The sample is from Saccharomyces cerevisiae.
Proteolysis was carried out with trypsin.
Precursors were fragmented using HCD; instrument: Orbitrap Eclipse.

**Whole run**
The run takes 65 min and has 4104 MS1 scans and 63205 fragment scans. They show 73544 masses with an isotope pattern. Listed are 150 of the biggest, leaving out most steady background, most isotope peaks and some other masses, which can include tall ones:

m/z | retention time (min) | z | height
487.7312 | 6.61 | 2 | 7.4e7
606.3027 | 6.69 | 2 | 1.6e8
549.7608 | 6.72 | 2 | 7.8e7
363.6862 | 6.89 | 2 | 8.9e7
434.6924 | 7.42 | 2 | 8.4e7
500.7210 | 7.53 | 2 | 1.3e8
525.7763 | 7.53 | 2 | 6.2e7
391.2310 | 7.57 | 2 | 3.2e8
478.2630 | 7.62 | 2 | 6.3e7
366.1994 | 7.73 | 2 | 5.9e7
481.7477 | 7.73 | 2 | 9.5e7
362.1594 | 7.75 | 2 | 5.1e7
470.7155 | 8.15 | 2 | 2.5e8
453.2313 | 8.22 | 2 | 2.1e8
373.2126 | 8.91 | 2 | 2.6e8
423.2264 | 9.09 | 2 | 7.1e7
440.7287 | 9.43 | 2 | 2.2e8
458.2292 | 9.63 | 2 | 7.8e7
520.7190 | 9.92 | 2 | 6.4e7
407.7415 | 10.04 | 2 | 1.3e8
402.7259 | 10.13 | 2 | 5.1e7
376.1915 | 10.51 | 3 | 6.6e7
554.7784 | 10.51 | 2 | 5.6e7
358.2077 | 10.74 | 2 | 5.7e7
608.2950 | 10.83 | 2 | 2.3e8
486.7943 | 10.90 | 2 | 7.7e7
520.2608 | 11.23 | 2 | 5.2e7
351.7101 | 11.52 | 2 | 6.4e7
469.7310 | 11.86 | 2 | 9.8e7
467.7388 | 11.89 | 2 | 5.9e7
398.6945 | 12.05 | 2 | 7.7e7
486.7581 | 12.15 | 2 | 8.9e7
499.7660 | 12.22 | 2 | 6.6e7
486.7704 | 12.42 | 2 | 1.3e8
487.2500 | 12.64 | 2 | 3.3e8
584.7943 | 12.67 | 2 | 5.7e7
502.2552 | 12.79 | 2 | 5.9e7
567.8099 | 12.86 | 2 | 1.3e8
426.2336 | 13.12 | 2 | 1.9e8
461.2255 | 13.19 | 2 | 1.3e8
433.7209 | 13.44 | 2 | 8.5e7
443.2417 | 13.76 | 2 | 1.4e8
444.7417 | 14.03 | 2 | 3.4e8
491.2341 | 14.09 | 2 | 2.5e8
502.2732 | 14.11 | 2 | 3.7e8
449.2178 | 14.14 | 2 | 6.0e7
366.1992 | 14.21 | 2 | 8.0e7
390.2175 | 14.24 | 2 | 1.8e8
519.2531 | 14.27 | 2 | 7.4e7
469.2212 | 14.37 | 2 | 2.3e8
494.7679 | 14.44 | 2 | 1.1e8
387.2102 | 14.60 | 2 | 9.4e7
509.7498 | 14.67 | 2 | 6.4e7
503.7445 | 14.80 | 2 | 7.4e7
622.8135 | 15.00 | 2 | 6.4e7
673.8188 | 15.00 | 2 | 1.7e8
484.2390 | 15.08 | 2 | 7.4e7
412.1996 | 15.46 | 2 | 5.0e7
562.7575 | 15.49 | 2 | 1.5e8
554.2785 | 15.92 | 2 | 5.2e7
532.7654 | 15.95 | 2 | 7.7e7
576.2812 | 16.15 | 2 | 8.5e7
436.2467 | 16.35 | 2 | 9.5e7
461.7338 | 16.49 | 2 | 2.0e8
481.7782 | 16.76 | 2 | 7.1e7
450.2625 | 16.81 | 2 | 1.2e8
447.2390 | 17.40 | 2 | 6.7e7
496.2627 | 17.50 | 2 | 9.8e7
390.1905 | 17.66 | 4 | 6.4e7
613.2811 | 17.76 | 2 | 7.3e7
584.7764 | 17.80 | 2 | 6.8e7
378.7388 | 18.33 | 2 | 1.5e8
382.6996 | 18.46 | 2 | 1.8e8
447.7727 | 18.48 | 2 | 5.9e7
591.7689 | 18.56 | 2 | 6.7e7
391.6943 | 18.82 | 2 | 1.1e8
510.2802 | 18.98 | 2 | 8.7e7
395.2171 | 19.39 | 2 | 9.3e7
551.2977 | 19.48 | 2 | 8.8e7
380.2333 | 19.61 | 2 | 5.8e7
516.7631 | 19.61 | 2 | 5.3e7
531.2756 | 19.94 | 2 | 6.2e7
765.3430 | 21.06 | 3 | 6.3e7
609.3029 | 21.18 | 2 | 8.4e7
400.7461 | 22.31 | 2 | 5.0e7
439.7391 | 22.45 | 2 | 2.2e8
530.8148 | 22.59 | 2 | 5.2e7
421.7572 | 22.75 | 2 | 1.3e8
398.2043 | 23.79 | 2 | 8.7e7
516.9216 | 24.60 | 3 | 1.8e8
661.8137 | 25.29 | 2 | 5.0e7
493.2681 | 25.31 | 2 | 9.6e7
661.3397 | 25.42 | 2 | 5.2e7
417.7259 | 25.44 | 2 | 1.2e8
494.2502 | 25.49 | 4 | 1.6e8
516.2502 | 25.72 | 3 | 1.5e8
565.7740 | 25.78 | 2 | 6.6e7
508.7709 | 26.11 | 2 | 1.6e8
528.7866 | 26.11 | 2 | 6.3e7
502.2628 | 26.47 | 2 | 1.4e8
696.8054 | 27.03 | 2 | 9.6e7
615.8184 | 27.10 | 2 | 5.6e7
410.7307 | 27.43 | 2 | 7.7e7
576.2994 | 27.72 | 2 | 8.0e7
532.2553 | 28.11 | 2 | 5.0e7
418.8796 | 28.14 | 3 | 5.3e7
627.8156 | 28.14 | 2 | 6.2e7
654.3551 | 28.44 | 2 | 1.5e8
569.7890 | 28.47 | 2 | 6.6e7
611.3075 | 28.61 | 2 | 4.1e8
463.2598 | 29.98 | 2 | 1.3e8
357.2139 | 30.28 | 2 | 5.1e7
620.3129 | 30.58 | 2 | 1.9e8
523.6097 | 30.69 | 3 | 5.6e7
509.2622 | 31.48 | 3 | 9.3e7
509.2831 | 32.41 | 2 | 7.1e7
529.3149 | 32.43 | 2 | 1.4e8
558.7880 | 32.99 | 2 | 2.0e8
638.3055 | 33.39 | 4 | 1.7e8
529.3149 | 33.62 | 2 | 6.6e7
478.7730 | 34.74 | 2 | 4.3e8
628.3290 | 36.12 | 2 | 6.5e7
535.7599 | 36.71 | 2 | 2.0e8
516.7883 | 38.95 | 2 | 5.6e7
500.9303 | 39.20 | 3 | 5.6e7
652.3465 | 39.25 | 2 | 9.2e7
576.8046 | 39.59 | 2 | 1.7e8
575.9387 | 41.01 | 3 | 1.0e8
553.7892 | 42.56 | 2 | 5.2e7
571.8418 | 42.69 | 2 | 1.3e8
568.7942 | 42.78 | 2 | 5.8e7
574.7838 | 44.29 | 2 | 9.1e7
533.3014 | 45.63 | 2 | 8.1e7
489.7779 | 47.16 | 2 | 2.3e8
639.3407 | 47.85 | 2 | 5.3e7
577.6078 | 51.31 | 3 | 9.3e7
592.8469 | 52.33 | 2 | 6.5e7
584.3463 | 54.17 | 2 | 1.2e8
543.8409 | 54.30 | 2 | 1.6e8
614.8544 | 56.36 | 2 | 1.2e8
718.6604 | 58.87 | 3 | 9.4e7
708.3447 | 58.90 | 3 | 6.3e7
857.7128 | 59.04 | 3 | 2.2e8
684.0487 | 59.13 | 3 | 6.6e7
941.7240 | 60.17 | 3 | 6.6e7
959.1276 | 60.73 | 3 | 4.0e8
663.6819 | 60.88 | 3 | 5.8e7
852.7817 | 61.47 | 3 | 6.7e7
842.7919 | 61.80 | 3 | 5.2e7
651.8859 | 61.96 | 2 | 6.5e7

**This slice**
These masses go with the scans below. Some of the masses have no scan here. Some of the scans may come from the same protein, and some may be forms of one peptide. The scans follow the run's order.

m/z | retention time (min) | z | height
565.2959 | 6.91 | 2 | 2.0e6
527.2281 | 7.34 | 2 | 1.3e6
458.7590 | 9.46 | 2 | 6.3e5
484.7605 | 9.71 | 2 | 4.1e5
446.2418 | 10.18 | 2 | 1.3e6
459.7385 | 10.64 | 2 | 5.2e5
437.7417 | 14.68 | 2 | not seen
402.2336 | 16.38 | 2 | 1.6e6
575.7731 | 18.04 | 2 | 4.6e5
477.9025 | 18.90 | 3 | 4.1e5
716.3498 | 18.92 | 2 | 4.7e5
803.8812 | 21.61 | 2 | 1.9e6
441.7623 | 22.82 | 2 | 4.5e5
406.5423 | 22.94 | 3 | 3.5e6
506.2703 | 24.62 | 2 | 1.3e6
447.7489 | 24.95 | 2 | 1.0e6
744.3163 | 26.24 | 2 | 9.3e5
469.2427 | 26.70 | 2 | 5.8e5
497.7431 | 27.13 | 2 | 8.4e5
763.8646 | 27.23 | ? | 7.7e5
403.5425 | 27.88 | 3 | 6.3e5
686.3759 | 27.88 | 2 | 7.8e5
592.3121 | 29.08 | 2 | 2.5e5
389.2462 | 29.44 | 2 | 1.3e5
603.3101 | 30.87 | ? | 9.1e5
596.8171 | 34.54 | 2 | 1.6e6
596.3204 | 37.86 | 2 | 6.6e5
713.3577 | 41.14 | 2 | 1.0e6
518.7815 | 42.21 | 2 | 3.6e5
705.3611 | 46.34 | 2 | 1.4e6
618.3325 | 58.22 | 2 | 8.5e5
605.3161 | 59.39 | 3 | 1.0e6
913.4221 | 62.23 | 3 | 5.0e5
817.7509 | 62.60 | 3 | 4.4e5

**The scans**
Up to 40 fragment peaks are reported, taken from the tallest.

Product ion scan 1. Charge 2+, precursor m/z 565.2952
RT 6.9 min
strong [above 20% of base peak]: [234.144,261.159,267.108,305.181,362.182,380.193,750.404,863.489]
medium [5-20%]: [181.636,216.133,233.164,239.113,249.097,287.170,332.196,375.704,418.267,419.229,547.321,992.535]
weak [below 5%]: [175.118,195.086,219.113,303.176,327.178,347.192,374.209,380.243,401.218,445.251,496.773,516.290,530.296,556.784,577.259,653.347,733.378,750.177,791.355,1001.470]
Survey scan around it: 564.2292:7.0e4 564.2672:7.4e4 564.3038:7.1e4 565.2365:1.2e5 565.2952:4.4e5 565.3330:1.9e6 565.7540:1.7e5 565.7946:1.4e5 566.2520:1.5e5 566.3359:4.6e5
First choice: HEIPHAAAQR (0.99)
Fragment assignments: y1 = 175.118, a2 = 239.113, b2-H2O = 249.097, b2 = 267.108, y2 = 303.176, y6 2+ = 327.178, b3-H2O = 362.182, y3 = 374.209, y7 2+ = 375.704, b3 = 380.193, y4 = 445.251, y9 2+ = 496.773, y5 = 516.290, precursor-NH3 2+ = 556.784, y6 = 653.347, y7-NH3 = 733.378, y7 = 750.404, y8 = 863.489, y9 = 992.535

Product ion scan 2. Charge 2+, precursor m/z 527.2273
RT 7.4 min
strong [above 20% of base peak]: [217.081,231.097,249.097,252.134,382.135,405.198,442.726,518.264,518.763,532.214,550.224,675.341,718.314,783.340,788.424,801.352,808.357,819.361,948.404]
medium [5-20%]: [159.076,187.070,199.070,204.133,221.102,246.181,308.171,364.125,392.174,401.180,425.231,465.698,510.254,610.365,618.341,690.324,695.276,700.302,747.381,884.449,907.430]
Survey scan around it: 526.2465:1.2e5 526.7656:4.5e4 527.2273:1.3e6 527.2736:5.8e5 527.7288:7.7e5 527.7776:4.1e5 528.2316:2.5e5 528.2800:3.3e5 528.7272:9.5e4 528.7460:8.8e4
First choice: EDHPAPATES (0.99)
Fragment assignments: a2 = 217.081, internal TE = 231.097, b3-H2O = 364.125, b3 = 382.135, b8-H2O 2+ = 401.180, b9-H2O 2+ = 465.698, b5-H2O = 532.214, b5 = 550.224, a7 = 690.324, b7-H2O = 700.302, b7 = 718.314, b8-H2O = 801.352, b8 = 819.361, b9 = 948.404

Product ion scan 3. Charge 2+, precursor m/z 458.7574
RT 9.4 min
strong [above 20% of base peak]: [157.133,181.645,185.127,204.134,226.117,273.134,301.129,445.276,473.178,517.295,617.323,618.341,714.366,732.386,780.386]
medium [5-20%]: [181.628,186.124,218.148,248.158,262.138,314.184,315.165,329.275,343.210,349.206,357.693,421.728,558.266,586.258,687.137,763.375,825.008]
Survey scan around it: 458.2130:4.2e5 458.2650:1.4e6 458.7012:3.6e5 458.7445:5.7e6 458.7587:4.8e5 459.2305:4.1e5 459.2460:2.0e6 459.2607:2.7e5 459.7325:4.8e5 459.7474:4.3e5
First choice: ALNTPATTK (0.99)
Fragment assignments: a2 = 157.133, b2 = 185.127, y2 = 248.158, y3 = 349.206, y7-H2O 2+ = 357.693, y5 = 517.295, y6 = 618.341, y7-H2O = 714.366, y7 = 732.386

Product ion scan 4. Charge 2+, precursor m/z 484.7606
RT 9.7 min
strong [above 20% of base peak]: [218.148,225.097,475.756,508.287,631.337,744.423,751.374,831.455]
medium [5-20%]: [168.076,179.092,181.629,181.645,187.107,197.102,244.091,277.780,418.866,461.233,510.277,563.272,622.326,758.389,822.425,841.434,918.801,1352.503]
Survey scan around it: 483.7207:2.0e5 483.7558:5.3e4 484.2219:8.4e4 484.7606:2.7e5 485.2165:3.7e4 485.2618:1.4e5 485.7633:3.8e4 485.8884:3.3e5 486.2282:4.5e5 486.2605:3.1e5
First choice: HSLGLNEAK (0.99)
Fragment assignments: a2 = 197.102, y2 = 218.148, b2 = 225.097, internal NE = 244.091, y4 = 461.233, precursor-H2O 2+ = 475.756, b5 = 508.287, b6 = 622.326, y6 = 631.337, y7 = 744.423, b7 = 751.374, y8 = 831.455

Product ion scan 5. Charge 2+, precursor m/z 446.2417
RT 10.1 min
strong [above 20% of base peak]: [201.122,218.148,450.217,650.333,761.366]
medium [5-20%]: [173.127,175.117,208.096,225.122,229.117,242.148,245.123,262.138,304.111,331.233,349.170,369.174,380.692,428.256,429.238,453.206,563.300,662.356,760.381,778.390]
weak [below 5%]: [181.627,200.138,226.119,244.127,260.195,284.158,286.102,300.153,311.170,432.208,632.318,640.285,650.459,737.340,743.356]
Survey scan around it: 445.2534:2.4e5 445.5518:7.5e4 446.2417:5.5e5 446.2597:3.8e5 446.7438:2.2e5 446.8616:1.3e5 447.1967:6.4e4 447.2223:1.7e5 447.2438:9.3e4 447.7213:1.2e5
First choice: LQSITSDK (0.99)
Fragment assignments: internal SI-CO = 173.127, internal SI = 201.122, b2-NH3 = 225.122, b2 = 242.148, y2-H2O = 244.127, y2 = 262.138, internal TSD-H2O = 286.102, internal TSD = 304.111, b3-H2O = 311.170, y3 = 349.170, y7-H2O 2+ = 380.692, y4-H2O = 432.208, y4 = 450.217, y5 = 563.300, y6-H2O = 632.318, y6 = 650.333, y7-H2O = 760.381, y7-NH3 = 761.366, y7 = 778.390

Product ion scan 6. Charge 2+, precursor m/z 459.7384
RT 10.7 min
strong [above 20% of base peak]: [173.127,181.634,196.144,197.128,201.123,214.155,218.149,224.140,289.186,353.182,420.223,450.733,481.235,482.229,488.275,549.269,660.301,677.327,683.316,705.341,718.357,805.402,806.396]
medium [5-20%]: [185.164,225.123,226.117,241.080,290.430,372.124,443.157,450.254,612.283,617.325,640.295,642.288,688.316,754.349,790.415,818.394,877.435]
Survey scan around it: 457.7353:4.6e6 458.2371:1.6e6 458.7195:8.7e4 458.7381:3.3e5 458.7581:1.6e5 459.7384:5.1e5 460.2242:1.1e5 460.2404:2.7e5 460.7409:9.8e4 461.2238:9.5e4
First choice: QLQEMAAK (0.99)
Fragment assignments: y2-NH3 = 201.123, a2 = 214.155, y2 = 218.149, b2-H2O = 224.140, b2-NH3 = 225.123, y3 = 289.186, b3-NH3 = 353.182, y4 = 420.223, precursor-H2O 2+ = 450.733, b4-H2O = 481.235, b4-NH3 = 482.229, y5 = 549.269, b5-H2O = 612.283, y6-NH3 = 660.301, y6 = 677.327, b6-H2O = 683.316, b7-H2O = 754.349, y7 = 790.415

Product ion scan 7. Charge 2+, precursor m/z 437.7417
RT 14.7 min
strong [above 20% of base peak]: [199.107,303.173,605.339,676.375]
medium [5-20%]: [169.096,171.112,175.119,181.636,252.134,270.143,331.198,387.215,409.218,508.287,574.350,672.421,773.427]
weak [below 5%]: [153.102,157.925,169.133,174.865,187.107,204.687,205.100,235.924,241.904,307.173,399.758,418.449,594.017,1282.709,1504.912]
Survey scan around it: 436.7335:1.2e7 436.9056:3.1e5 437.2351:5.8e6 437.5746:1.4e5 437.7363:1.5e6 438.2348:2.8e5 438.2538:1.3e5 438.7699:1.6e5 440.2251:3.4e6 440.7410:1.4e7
First choice: TPAPVAYR (0.99)
Fragment assignments: internal PA = 169.096, a2 = 171.112, y1 = 175.119, b2 = 199.107, b3-H2O = 252.134, b3 = 270.143, y5 2+ = 303.173, y7 2+ = 387.215, y3 = 409.218, y4 = 508.287, y5 = 605.339, y6 = 676.375, y7 = 773.427

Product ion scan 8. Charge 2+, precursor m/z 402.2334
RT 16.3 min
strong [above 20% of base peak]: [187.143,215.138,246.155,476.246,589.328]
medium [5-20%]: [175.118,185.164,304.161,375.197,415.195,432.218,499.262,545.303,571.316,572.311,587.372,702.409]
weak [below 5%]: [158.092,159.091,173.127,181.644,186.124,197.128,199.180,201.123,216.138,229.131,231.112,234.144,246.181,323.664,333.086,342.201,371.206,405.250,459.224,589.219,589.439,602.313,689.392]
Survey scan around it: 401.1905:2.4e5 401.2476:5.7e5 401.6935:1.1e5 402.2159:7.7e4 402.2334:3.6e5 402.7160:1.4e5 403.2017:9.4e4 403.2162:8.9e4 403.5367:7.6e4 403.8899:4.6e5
First choice: TLLTEAR (0.99)
Fragment assignments: y1-NH3 = 158.092, y1 = 175.118, a2 = 187.143, b2-H2O = 197.128, b2 = 215.138, y2-NH3 = 229.131, y2 = 246.155, y3 = 375.197, y4 = 476.246, y5-H2O = 571.316, y5 = 589.328, y6 = 702.409

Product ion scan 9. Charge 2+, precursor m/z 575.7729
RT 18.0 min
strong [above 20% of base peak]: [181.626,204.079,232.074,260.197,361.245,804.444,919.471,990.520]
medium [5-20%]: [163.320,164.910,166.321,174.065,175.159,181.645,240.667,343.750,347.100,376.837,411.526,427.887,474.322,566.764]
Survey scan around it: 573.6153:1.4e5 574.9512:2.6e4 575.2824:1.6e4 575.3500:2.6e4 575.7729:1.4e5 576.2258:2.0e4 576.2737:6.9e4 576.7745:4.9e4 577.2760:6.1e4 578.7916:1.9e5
First choice: C[Carbamidomethyl]ADSNEITLK (0.99)
Fragment assignments: a2 = 204.079, b2 = 232.074, y2 = 260.197, b3 = 347.100, y3 = 361.245, y4 = 474.322, precursor-H2O 2+ = 566.764, y7 = 804.444, y8 = 919.471, y9 = 990.520

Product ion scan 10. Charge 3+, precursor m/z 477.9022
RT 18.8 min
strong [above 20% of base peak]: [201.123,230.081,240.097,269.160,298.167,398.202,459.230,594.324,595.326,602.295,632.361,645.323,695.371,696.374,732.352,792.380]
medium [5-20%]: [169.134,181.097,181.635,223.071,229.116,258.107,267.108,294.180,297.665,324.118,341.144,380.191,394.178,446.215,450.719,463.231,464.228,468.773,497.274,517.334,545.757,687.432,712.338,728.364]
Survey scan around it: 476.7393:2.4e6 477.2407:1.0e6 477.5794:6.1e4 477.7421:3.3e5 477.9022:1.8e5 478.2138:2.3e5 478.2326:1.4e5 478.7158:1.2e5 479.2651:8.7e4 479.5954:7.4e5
First choice: DLLDDKPSDGTQK (0.90)
Fragment assignments: a2 = 201.123, b2 = 229.116, y10 2+ = 545.757, y11 2+ = 602.295, y7 = 732.352

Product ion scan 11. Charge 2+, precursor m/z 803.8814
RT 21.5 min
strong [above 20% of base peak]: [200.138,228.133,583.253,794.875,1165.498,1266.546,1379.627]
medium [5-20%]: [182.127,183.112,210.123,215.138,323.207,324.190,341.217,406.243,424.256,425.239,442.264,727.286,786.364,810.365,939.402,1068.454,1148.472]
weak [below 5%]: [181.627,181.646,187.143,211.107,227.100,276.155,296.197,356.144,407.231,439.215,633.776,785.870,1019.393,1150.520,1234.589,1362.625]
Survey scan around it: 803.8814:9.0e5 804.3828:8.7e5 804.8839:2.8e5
First choice: QVLTPEENQEYEK (0.99)
Fragment assignments: internal LT-CO = 187.143, a2 = 200.138, b2-H2O = 210.123, b2-NH3 = 211.107, internal LT = 215.138, internal PE = 227.100, b2 = 228.133, y2 = 276.155, b3-H2O = 323.207, b3-NH3 = 324.190, b3 = 341.217, internal PEE = 356.144, b4-H2O = 424.256, b4-NH3 = 425.239, y3 = 439.215, b4 = 442.264, y9 2+ = 583.253, y10 2+ = 633.776, internal PEENQE = 727.286, precursor-H2O 2+ = 794.875, y6 = 810.365, y7 = 939.402, y8 = 1068.454, y9-NH3 = 1148.472, y9 = 1165.498, y10 = 1266.546, y11 = 1379.627

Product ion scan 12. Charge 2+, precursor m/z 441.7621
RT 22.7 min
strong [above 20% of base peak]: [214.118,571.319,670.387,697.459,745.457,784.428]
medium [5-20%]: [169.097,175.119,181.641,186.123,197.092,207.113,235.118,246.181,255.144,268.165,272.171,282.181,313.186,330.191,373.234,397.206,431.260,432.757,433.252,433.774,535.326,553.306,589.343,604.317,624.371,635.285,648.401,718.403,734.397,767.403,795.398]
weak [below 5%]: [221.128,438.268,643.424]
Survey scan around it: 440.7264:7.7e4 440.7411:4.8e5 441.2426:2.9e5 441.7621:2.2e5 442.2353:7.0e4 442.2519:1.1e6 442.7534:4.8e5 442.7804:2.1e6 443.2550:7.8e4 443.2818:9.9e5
First choice: HPLALGFK (0.98)
Fragment assignments: b2 = 235.118, y5 2+ = 268.165, b3-H2O = 330.191, y7 2+ = 373.234, precursor-H2O 2+ = 432.757, precursor-NH3 2+ = 433.252, y5 = 535.326, b6 = 589.343, y6 = 648.401, b7-H2O = 718.403, y7 = 745.457

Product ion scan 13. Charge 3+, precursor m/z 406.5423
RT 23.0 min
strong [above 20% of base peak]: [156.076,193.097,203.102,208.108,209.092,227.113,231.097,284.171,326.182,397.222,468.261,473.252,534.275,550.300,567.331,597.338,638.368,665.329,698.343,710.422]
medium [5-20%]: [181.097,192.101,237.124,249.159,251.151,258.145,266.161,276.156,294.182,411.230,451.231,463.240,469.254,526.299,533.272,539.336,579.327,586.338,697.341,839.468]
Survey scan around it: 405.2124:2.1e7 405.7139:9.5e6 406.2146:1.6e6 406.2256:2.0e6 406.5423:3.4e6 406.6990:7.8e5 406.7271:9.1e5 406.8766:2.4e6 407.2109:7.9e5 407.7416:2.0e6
First choice: GGYTEIAELHK (0.99)
Fragment assignments: y2-H2O = 266.161, y2 = 284.171, y7-H2O 2+ = 411.230, internal AELH = 451.231, y4 = 526.299, y5-H2O = 579.327, y5 = 597.338, y6 = 710.422, y7 = 839.468

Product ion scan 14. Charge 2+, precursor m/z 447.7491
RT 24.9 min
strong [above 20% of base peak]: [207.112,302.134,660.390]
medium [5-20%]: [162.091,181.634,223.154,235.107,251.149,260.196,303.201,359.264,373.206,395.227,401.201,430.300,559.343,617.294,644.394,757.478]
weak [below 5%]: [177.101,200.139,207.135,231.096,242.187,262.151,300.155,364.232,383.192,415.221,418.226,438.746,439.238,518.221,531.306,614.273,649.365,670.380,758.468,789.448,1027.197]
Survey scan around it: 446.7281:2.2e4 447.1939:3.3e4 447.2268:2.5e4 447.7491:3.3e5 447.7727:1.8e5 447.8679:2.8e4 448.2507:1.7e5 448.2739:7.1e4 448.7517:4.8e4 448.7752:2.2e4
First choice: SFTEAVIK (0.99)
Fragment assignments: a2 = 207.112, internal TE = 231.096, b2 = 235.107, y2-H2O = 242.187, y2 = 260.196, internal EAV = 300.155, internal TEA = 302.134, y3 = 359.264, y7-H2O 2+ = 395.227, internal TEAV = 401.201, y4 = 430.300, precursor-H2O 2+ = 438.746, precursor-NH3 2+ = 439.238, b5-H2O = 518.221, y5 = 559.343, b6-H2O = 617.294, y6 = 660.390, y7-H2O = 789.448

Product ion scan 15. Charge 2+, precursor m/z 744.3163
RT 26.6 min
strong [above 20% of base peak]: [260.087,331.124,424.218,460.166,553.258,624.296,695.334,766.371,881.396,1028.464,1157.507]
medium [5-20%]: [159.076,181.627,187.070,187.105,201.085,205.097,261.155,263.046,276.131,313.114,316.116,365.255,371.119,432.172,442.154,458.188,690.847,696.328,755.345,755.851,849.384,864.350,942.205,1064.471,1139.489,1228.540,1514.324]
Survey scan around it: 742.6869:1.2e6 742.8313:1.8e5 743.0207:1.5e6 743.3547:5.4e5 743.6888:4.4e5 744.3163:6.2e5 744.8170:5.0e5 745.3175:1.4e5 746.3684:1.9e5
First choice: SGDAEFDAAAEYNK (0.99)
Fragment assignments: internal DA-CO = 159.076, internal DA = 187.070, internal AE = 201.085, b3 = 260.087, y2 = 261.155, b4-H2O = 313.114, internal DAE = 316.116, b4 = 331.124, y3 = 424.218, a5 = 432.172, b5-H2O = 442.154, b5 = 460.166, y4 = 553.258, y5 = 624.296, y6 = 695.334, y7 = 766.371, y8 = 881.396, y9 = 1028.464, y10-H2O = 1139.489, y10 = 1157.507, y11 = 1228.540

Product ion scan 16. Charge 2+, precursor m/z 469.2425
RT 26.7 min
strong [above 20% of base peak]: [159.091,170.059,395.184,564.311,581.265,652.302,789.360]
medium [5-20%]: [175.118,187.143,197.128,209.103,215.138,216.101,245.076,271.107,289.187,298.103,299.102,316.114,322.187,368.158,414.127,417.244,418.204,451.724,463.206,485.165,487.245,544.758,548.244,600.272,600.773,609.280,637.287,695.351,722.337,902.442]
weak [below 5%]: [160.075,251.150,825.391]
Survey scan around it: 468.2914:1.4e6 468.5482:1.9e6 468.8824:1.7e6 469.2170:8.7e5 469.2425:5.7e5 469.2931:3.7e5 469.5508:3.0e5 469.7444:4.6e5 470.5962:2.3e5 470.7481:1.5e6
First choice: ELMFQAAK (0.90)
Fragment assignments: a2 = 215.138, y3 = 289.187, y4 = 417.244, y5 = 564.311, y6 = 695.351
Probably mixed in: WEDALHAYNER (3+), giving y1 = 175.118, y3 = 418.204, y4 = 581.265, y5 = 652.302, y6 = 789.360, y7 = 902.442

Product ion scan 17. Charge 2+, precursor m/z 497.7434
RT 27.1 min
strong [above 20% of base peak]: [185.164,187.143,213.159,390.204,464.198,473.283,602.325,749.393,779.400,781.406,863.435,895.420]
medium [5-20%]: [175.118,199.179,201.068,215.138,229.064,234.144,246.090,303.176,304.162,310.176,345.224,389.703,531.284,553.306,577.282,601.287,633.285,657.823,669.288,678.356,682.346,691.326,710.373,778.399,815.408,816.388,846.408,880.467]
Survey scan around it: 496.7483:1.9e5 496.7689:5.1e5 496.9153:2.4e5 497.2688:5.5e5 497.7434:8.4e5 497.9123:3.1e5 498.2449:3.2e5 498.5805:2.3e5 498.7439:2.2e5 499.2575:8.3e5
First choice: MNFEQGLR (0.99)
Fragment assignments: y1 = 175.118, b2-NH3 = 229.064, b2 = 246.090, y3 = 345.224, y4 = 473.283, y5 = 602.325, y6 = 749.393, y7-NH3 = 846.408, y7 = 863.435

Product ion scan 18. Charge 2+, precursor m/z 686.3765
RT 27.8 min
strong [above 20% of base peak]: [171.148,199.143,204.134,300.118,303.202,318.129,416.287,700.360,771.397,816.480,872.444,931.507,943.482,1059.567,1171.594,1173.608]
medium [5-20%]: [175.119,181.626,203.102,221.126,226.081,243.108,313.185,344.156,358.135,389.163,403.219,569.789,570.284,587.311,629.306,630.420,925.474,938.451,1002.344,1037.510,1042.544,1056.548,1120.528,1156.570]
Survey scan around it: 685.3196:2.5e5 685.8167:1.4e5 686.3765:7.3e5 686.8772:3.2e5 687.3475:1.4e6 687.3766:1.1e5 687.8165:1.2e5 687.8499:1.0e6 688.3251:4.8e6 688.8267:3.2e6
First choice: VVNQDGETILVGK (0.99)
Fragment assignments: a2 = 171.148, b2 = 199.143, y2 = 204.134, internal NQ = 243.108, y3 = 303.202, b3 = 313.185, internal NQD = 358.135, y4 = 416.287, y11 2+ = 587.311, y6 = 630.420, y8 = 816.480, y9 = 931.507, b9-H2O = 938.451, y10-NH3 = 1042.544, y10 = 1059.567, y11 = 1173.608

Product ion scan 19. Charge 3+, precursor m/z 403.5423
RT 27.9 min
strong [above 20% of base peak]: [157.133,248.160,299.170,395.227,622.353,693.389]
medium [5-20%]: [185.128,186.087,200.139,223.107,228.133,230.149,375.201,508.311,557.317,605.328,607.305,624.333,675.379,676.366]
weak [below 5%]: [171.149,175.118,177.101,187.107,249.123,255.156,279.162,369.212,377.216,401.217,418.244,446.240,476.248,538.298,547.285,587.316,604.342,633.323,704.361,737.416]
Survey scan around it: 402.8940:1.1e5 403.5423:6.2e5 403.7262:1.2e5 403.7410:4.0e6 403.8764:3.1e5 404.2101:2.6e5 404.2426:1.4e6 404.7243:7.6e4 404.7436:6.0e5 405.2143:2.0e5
First choice: NDELLDSFKK (0.90)
Fragment assignments: y4 2+ = 255.156, y6 2+ = 369.212, y5-NH3 = 607.305, y5 = 624.333, y6 = 737.416
Probably mixed in: LANLFTK (2+), giving b2 = 185.128, y2 = 248.160, b3 = 299.170, y3 = 395.227, y4 = 508.311, y5 = 622.353, y6 = 693.389

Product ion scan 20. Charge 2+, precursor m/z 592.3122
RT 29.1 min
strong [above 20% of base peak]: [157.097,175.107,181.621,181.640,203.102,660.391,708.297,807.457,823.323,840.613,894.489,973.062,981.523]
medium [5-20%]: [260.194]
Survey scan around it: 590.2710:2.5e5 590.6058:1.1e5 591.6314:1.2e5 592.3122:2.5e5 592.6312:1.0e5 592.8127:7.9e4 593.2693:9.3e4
First choice: TTSSFTEAVIK (0.99)
Fragment assignments: a2 = 175.107, b2 = 203.102, y2 = 260.194, y6 = 660.391, y7 = 807.457, y8 = 894.489, y9 = 981.523

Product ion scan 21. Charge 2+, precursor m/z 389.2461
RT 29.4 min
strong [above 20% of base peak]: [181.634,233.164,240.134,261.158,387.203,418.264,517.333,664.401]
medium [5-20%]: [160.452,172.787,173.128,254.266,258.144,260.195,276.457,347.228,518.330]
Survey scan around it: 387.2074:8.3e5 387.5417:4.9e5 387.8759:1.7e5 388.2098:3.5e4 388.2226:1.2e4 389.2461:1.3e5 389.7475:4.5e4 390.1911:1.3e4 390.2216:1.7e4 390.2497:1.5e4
First choice: LFVASIK (0.99)
Fragment assignments: a2 = 233.164, internal VAS-H2O = 240.134, internal VAS = 258.144, y2 = 260.195, b2 = 261.158, y3 = 347.228, y4 = 418.264, y5 = 517.333, y6 = 664.401

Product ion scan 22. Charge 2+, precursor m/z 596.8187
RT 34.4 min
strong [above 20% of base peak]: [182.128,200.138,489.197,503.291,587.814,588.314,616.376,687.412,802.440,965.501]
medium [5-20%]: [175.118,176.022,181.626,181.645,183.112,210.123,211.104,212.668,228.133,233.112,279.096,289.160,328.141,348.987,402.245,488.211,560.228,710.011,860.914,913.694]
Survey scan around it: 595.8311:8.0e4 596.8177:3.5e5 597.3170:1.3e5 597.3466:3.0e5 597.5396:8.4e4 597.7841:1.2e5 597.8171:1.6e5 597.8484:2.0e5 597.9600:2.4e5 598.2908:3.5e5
First choice: QVYDALTLNR (0.99)
Fragment assignments: y1 = 175.118, a2 = 200.138, b2-H2O = 210.123, b2 = 228.133, internal YD = 279.096, y2 = 289.160, y3 = 402.245, b4-H2O = 488.211, b4-NH3 = 489.197, y4 = 503.291, b5-NH3 = 560.228, precursor-H2O 2+ = 587.814, precursor-H2O 2+ isotope = 588.314, y5 = 616.376, y6 = 687.412, y7 = 802.440, y8 = 965.501

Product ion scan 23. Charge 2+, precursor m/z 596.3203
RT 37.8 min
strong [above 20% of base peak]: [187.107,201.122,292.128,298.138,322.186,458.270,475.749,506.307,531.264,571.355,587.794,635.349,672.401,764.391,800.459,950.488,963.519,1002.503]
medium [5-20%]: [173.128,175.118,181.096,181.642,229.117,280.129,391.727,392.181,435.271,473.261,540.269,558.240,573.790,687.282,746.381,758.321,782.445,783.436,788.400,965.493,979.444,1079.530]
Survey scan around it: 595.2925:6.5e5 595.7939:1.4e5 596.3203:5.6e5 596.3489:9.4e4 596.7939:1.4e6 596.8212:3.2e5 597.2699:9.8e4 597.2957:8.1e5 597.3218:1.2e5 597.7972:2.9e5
First choice: DIYQTLPVSR (0.99)
Fragment assignments: y1 = 175.118, a2 = 201.122, b2 = 229.117, y7-H2O 2+ = 391.727, b3 = 392.181, y4 = 458.270, y8-H2O 2+ = 473.261, y5 = 571.355, y6 = 672.401, y7-H2O = 782.445, y7-NH3 = 783.436, y7 = 800.459, y8 = 963.519

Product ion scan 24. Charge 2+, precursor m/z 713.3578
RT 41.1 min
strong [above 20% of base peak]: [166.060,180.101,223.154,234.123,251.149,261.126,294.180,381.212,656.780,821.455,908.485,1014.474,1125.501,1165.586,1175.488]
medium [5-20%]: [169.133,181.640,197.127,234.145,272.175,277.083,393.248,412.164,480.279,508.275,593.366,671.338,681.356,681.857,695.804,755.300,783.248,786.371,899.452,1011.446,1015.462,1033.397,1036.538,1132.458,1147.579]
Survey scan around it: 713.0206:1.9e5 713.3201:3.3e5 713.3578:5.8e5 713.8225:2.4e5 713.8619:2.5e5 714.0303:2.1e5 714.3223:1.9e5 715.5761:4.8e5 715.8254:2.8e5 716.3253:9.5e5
First choice: IM[Oxidation]EQSPMIVFSK (0.99)
Fragment assignments: b2-CH4SO = 197.127, y2 = 234.145, b2 = 261.126, y3 = 381.212, y4 = 480.279, y5 = 593.366, precursor-CH4SO 2+ = 681.356, precursor-CH4SO 2+ isotope = 681.857, y7 = 821.455, y8 = 908.485, y9 = 1036.538, y10-H2O = 1147.579, y10 = 1165.586

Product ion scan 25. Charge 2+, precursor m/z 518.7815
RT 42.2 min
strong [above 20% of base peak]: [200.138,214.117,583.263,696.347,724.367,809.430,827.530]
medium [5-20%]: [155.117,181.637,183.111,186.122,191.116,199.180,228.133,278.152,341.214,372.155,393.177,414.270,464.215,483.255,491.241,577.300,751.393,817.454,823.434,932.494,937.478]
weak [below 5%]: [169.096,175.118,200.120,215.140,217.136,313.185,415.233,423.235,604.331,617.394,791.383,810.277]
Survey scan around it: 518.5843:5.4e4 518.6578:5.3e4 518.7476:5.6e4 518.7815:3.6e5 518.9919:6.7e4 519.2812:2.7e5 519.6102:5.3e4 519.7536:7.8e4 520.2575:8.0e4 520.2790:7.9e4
First choice: NILLC[Carbamidomethyl]TFR (0.99)
Fragment assignments: y1 = 175.118, a2 = 200.138, b2 = 228.133, b3 = 341.214, y3 = 423.235, y4 = 583.263, y5 = 696.347, y6 = 809.430

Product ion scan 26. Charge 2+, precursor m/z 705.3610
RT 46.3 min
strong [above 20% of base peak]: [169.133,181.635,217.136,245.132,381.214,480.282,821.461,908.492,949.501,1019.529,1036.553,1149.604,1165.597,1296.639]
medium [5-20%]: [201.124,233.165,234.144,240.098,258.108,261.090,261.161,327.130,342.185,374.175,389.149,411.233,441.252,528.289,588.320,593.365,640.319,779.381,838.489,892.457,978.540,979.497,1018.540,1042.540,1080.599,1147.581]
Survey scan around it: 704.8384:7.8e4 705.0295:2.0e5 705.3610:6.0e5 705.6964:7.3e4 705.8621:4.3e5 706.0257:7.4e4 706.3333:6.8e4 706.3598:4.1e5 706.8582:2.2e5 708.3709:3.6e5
Compared with scan 24, this peptide measures about 15.99 Da lighter. Recurring here: that scan's y2, y3, y4, y5, y7, y8, y9 and y10. Moved by the same mass: that scan's b2 to 245.132.
First choice: IMEQSPMIVFSK (0.99)
Fragment assignments: a2 = 217.136, y2 = 234.144, internal EQ-H2O = 240.098, b2 = 245.132, internal EQ = 258.108, internal ME = 261.090, internal PMI = 342.185, b3 = 374.175, y3 = 381.214, internal MEQ = 389.149, y7 2+ = 411.233, internal PMIV = 441.252, y4 = 480.282, internal PMIVF = 588.320, y5 = 593.365, y7 = 821.461, y8 = 908.492, y9-H2O = 1018.540, y9-NH3 = 1019.529, y9 = 1036.553, y10-H2O = 1147.581, y10 = 1165.597, y11 = 1296.639
Probably mixed in: FIAVSLESDSLTK (2+), giving b2 = 261.161, y7 = 779.381, y8 = 892.457, y9 = 979.497, y11 = 1149.604

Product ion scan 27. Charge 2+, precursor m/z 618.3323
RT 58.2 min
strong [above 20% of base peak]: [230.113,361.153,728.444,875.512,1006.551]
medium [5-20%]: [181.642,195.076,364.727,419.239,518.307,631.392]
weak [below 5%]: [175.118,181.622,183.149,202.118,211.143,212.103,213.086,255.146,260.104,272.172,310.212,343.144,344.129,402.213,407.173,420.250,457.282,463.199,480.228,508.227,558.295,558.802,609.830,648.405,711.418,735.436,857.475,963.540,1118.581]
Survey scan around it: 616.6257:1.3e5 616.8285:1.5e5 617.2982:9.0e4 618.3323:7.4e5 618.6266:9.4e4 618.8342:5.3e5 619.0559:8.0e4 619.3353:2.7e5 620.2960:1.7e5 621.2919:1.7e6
First choice: TQMFPLVFPR (0.99)
Fragment assignments: y1 = 175.118, internal PL-CO = 183.149, a2 = 202.118, internal PL = 211.143, b2-H2O = 212.103, b2-NH3 = 213.086, b2 = 230.113, y2-NH3 = 255.146, internal QM = 260.104, y2 = 272.172, internal PLV = 310.212, b3-H2O = 343.144, b3-NH3 = 344.129, b3 = 361.153, y6 2+ = 364.727, y3-NH3 = 402.213, internal QMF = 407.173, y3 = 419.239, internal FPLV = 457.282, a4 = 480.228, b4 = 508.227, y4 = 518.307, y5 = 631.392, y6-NH3 = 711.418, y6 = 728.444, y7 = 875.512, y8 = 1006.551

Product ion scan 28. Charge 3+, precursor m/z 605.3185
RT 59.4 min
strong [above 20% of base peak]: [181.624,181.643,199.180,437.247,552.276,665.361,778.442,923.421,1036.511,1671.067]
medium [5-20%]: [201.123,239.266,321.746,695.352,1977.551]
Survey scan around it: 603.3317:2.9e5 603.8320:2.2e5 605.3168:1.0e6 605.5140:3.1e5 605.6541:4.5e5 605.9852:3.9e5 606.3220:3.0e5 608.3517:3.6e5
First choice: TDHLNLDNLLIDVYR (0.90)
Fragment assignments: y3 = 437.247, y4 = 552.276, y5 = 665.361, y6 = 778.442, b8 = 923.421, b9 = 1036.511

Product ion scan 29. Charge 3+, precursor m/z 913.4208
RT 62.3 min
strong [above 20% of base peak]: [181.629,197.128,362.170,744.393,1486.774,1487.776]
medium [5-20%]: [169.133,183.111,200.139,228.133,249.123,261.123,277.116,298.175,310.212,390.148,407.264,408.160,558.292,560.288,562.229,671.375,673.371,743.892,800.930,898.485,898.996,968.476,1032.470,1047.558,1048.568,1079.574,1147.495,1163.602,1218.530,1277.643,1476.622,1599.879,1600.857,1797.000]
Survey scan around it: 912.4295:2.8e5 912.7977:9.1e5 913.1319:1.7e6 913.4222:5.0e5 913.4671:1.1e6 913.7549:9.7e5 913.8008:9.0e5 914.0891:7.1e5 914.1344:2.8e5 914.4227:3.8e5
First choice: QVPVISESFFQEEADDSM[Oxidation]EFFIK (0.90)
Fragment assignments: a2 = 200.139, b2 = 228.133, y3 = 407.264, y8-CH4SO = 968.476, y8 = 1032.470, y9 = 1147.495, y10 = 1218.530, y12 = 1476.622

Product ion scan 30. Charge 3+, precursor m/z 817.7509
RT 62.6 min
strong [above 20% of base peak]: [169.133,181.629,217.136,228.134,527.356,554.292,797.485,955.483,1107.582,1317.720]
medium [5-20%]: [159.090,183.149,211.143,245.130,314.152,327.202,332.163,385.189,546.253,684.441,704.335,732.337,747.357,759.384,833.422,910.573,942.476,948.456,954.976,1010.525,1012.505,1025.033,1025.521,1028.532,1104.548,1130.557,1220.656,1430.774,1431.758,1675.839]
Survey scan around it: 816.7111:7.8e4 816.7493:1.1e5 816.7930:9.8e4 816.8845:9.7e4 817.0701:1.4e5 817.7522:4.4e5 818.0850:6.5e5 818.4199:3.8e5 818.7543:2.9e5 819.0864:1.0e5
First choice: IMSAPLYGDWPIPWNWHIVR (0.99)
Fragment assignments: Imm-W = 159.090, internal PL-CO = 183.149, internal PL = 211.143, a2 = 217.136, b2 = 245.130, b3-H2O = 314.152, b3 = 332.163, b4-H2O = 385.189, internal PLYGD = 546.253, y8 2+ = 554.292, internal PLYGDW = 732.337, b8 = 833.422, b9 = 948.456, y7 = 1010.525, y16 2+ = 1025.033, y8 = 1107.582, b19-NH3 2+ = 1130.557, y9 = 1220.656, y10 = 1317.720, y13 = 1675.839

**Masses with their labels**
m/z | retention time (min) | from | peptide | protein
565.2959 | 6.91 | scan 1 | HEIPHAAAQR | VNX1
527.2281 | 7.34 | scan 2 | EDHPAPATES | VNX1
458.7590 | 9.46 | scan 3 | ALNTPATTK | TAF12
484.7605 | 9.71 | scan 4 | HSLGLNEAK | SSD1
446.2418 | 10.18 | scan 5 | LQSITSDK | TAF12
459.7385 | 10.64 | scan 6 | QLQEMAAK | TAF12
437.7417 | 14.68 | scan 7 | TPAPVAYR | TAF12
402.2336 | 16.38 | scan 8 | TLLTEAR | TAF12
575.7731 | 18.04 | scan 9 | C[Carbamidomethyl]ADSNEITLK | ATG34
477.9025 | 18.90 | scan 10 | DLLDDKPSDGTQK | SLI1
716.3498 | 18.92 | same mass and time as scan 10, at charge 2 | DLLDDKPSDGTQK | SLI1
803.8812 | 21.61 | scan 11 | QVLTPEENQEYEK | TAF12
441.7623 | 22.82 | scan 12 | HPLALGFK | VNX1
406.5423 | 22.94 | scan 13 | GGYTEIAELHK | GRX7
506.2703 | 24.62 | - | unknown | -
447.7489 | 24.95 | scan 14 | SFTEAVIK | IDH2
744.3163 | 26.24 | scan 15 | SGDAEFDAAAEYNK | GRX7
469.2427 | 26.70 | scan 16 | ELMFQAAK | TAF12
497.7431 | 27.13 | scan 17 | MNFEQGLR | SEI1
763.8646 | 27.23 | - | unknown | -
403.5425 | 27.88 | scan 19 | NDELLDSFKK | GRX7
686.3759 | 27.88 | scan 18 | VVNQDGETILVGK | ATG34
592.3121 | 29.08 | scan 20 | TTSSFTEAVIK | IDH2
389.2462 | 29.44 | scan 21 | LFVASIK | SSD1
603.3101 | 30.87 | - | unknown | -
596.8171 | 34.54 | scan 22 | QVYDALTLNR | TAF12
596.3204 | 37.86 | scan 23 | DIYQTLPVSR | SFT2
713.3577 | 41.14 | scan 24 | IM[Oxidation]EQSPMIVFSK | GRX7
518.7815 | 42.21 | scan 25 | NILLC[Carbamidomethyl]TFR | VNX1
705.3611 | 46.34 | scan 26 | IMEQSPMIVFSK | GRX7
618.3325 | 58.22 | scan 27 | TQMFPLVFPR | VNX1
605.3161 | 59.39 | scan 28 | TDHLNLDNLLIDVYR | SEI1
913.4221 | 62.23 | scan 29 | QVPVISESFFQEEADDSM[Oxidation]EFFIK | TSC13
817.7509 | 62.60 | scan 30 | IMSAPLYGDWPIPWNWHIVR | SLI1

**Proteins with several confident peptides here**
- Scans 1, 2, 12, 25 and 27: 5 peptides of Low affinity vacuolar monovalent cation/H(+) antiporter (VNX1, P42839). These scans cover residues 344-353, 379-388, 445-452, 473-480 and 850-859 of its 908 residues.
- Scans 3, 5, 6, 7, 8, 11, 16 and 22: 8 peptides of SAGA complex/transcription factor TFIID complex subunit TAF12 (TAF12, Q03761). These scans cover residues 37-44, 47-53, 64-71, 74-83, 138-150, 372-379, 395-403 and 514-521 of its 539 residues.
- Scans 4 and 21: 2 peptides of Protein SSD1 (SSD1, P24276). These scans cover residues 163-171 and 616-622 of its 1250 residues.
- Scans 9 and 18: 2 peptides of Autophagy-related protein 34 (ATG34, Q12292). These scans cover residues 323-345 of its 412 residues.
- Scans 10 and 30: 2 peptides of N-acetyltransferase SLI1 (SLI1, P53304). These scans cover residues 173-192 and 224-236 of its 468 residues.
- Scans 13, 15, 19, 24 and 26: 4 peptides of Monothiol glutaredoxin-7 (GRX7, P38068). These scans cover residues 80-105 and 166-186 of its 203 residues.
- Scans 14 and 20: 2 peptides of Isocitrate dehydrogenase [NAD] subunit 2, mitochondrial (IDH2, P28241). These scans cover residues 357-367 of its 369 residues.
- Scans 17 and 28: 2 peptides of Seipin (SEI1, Q06058). These scans cover residues 117-131 and 230-237 of its 285 residues.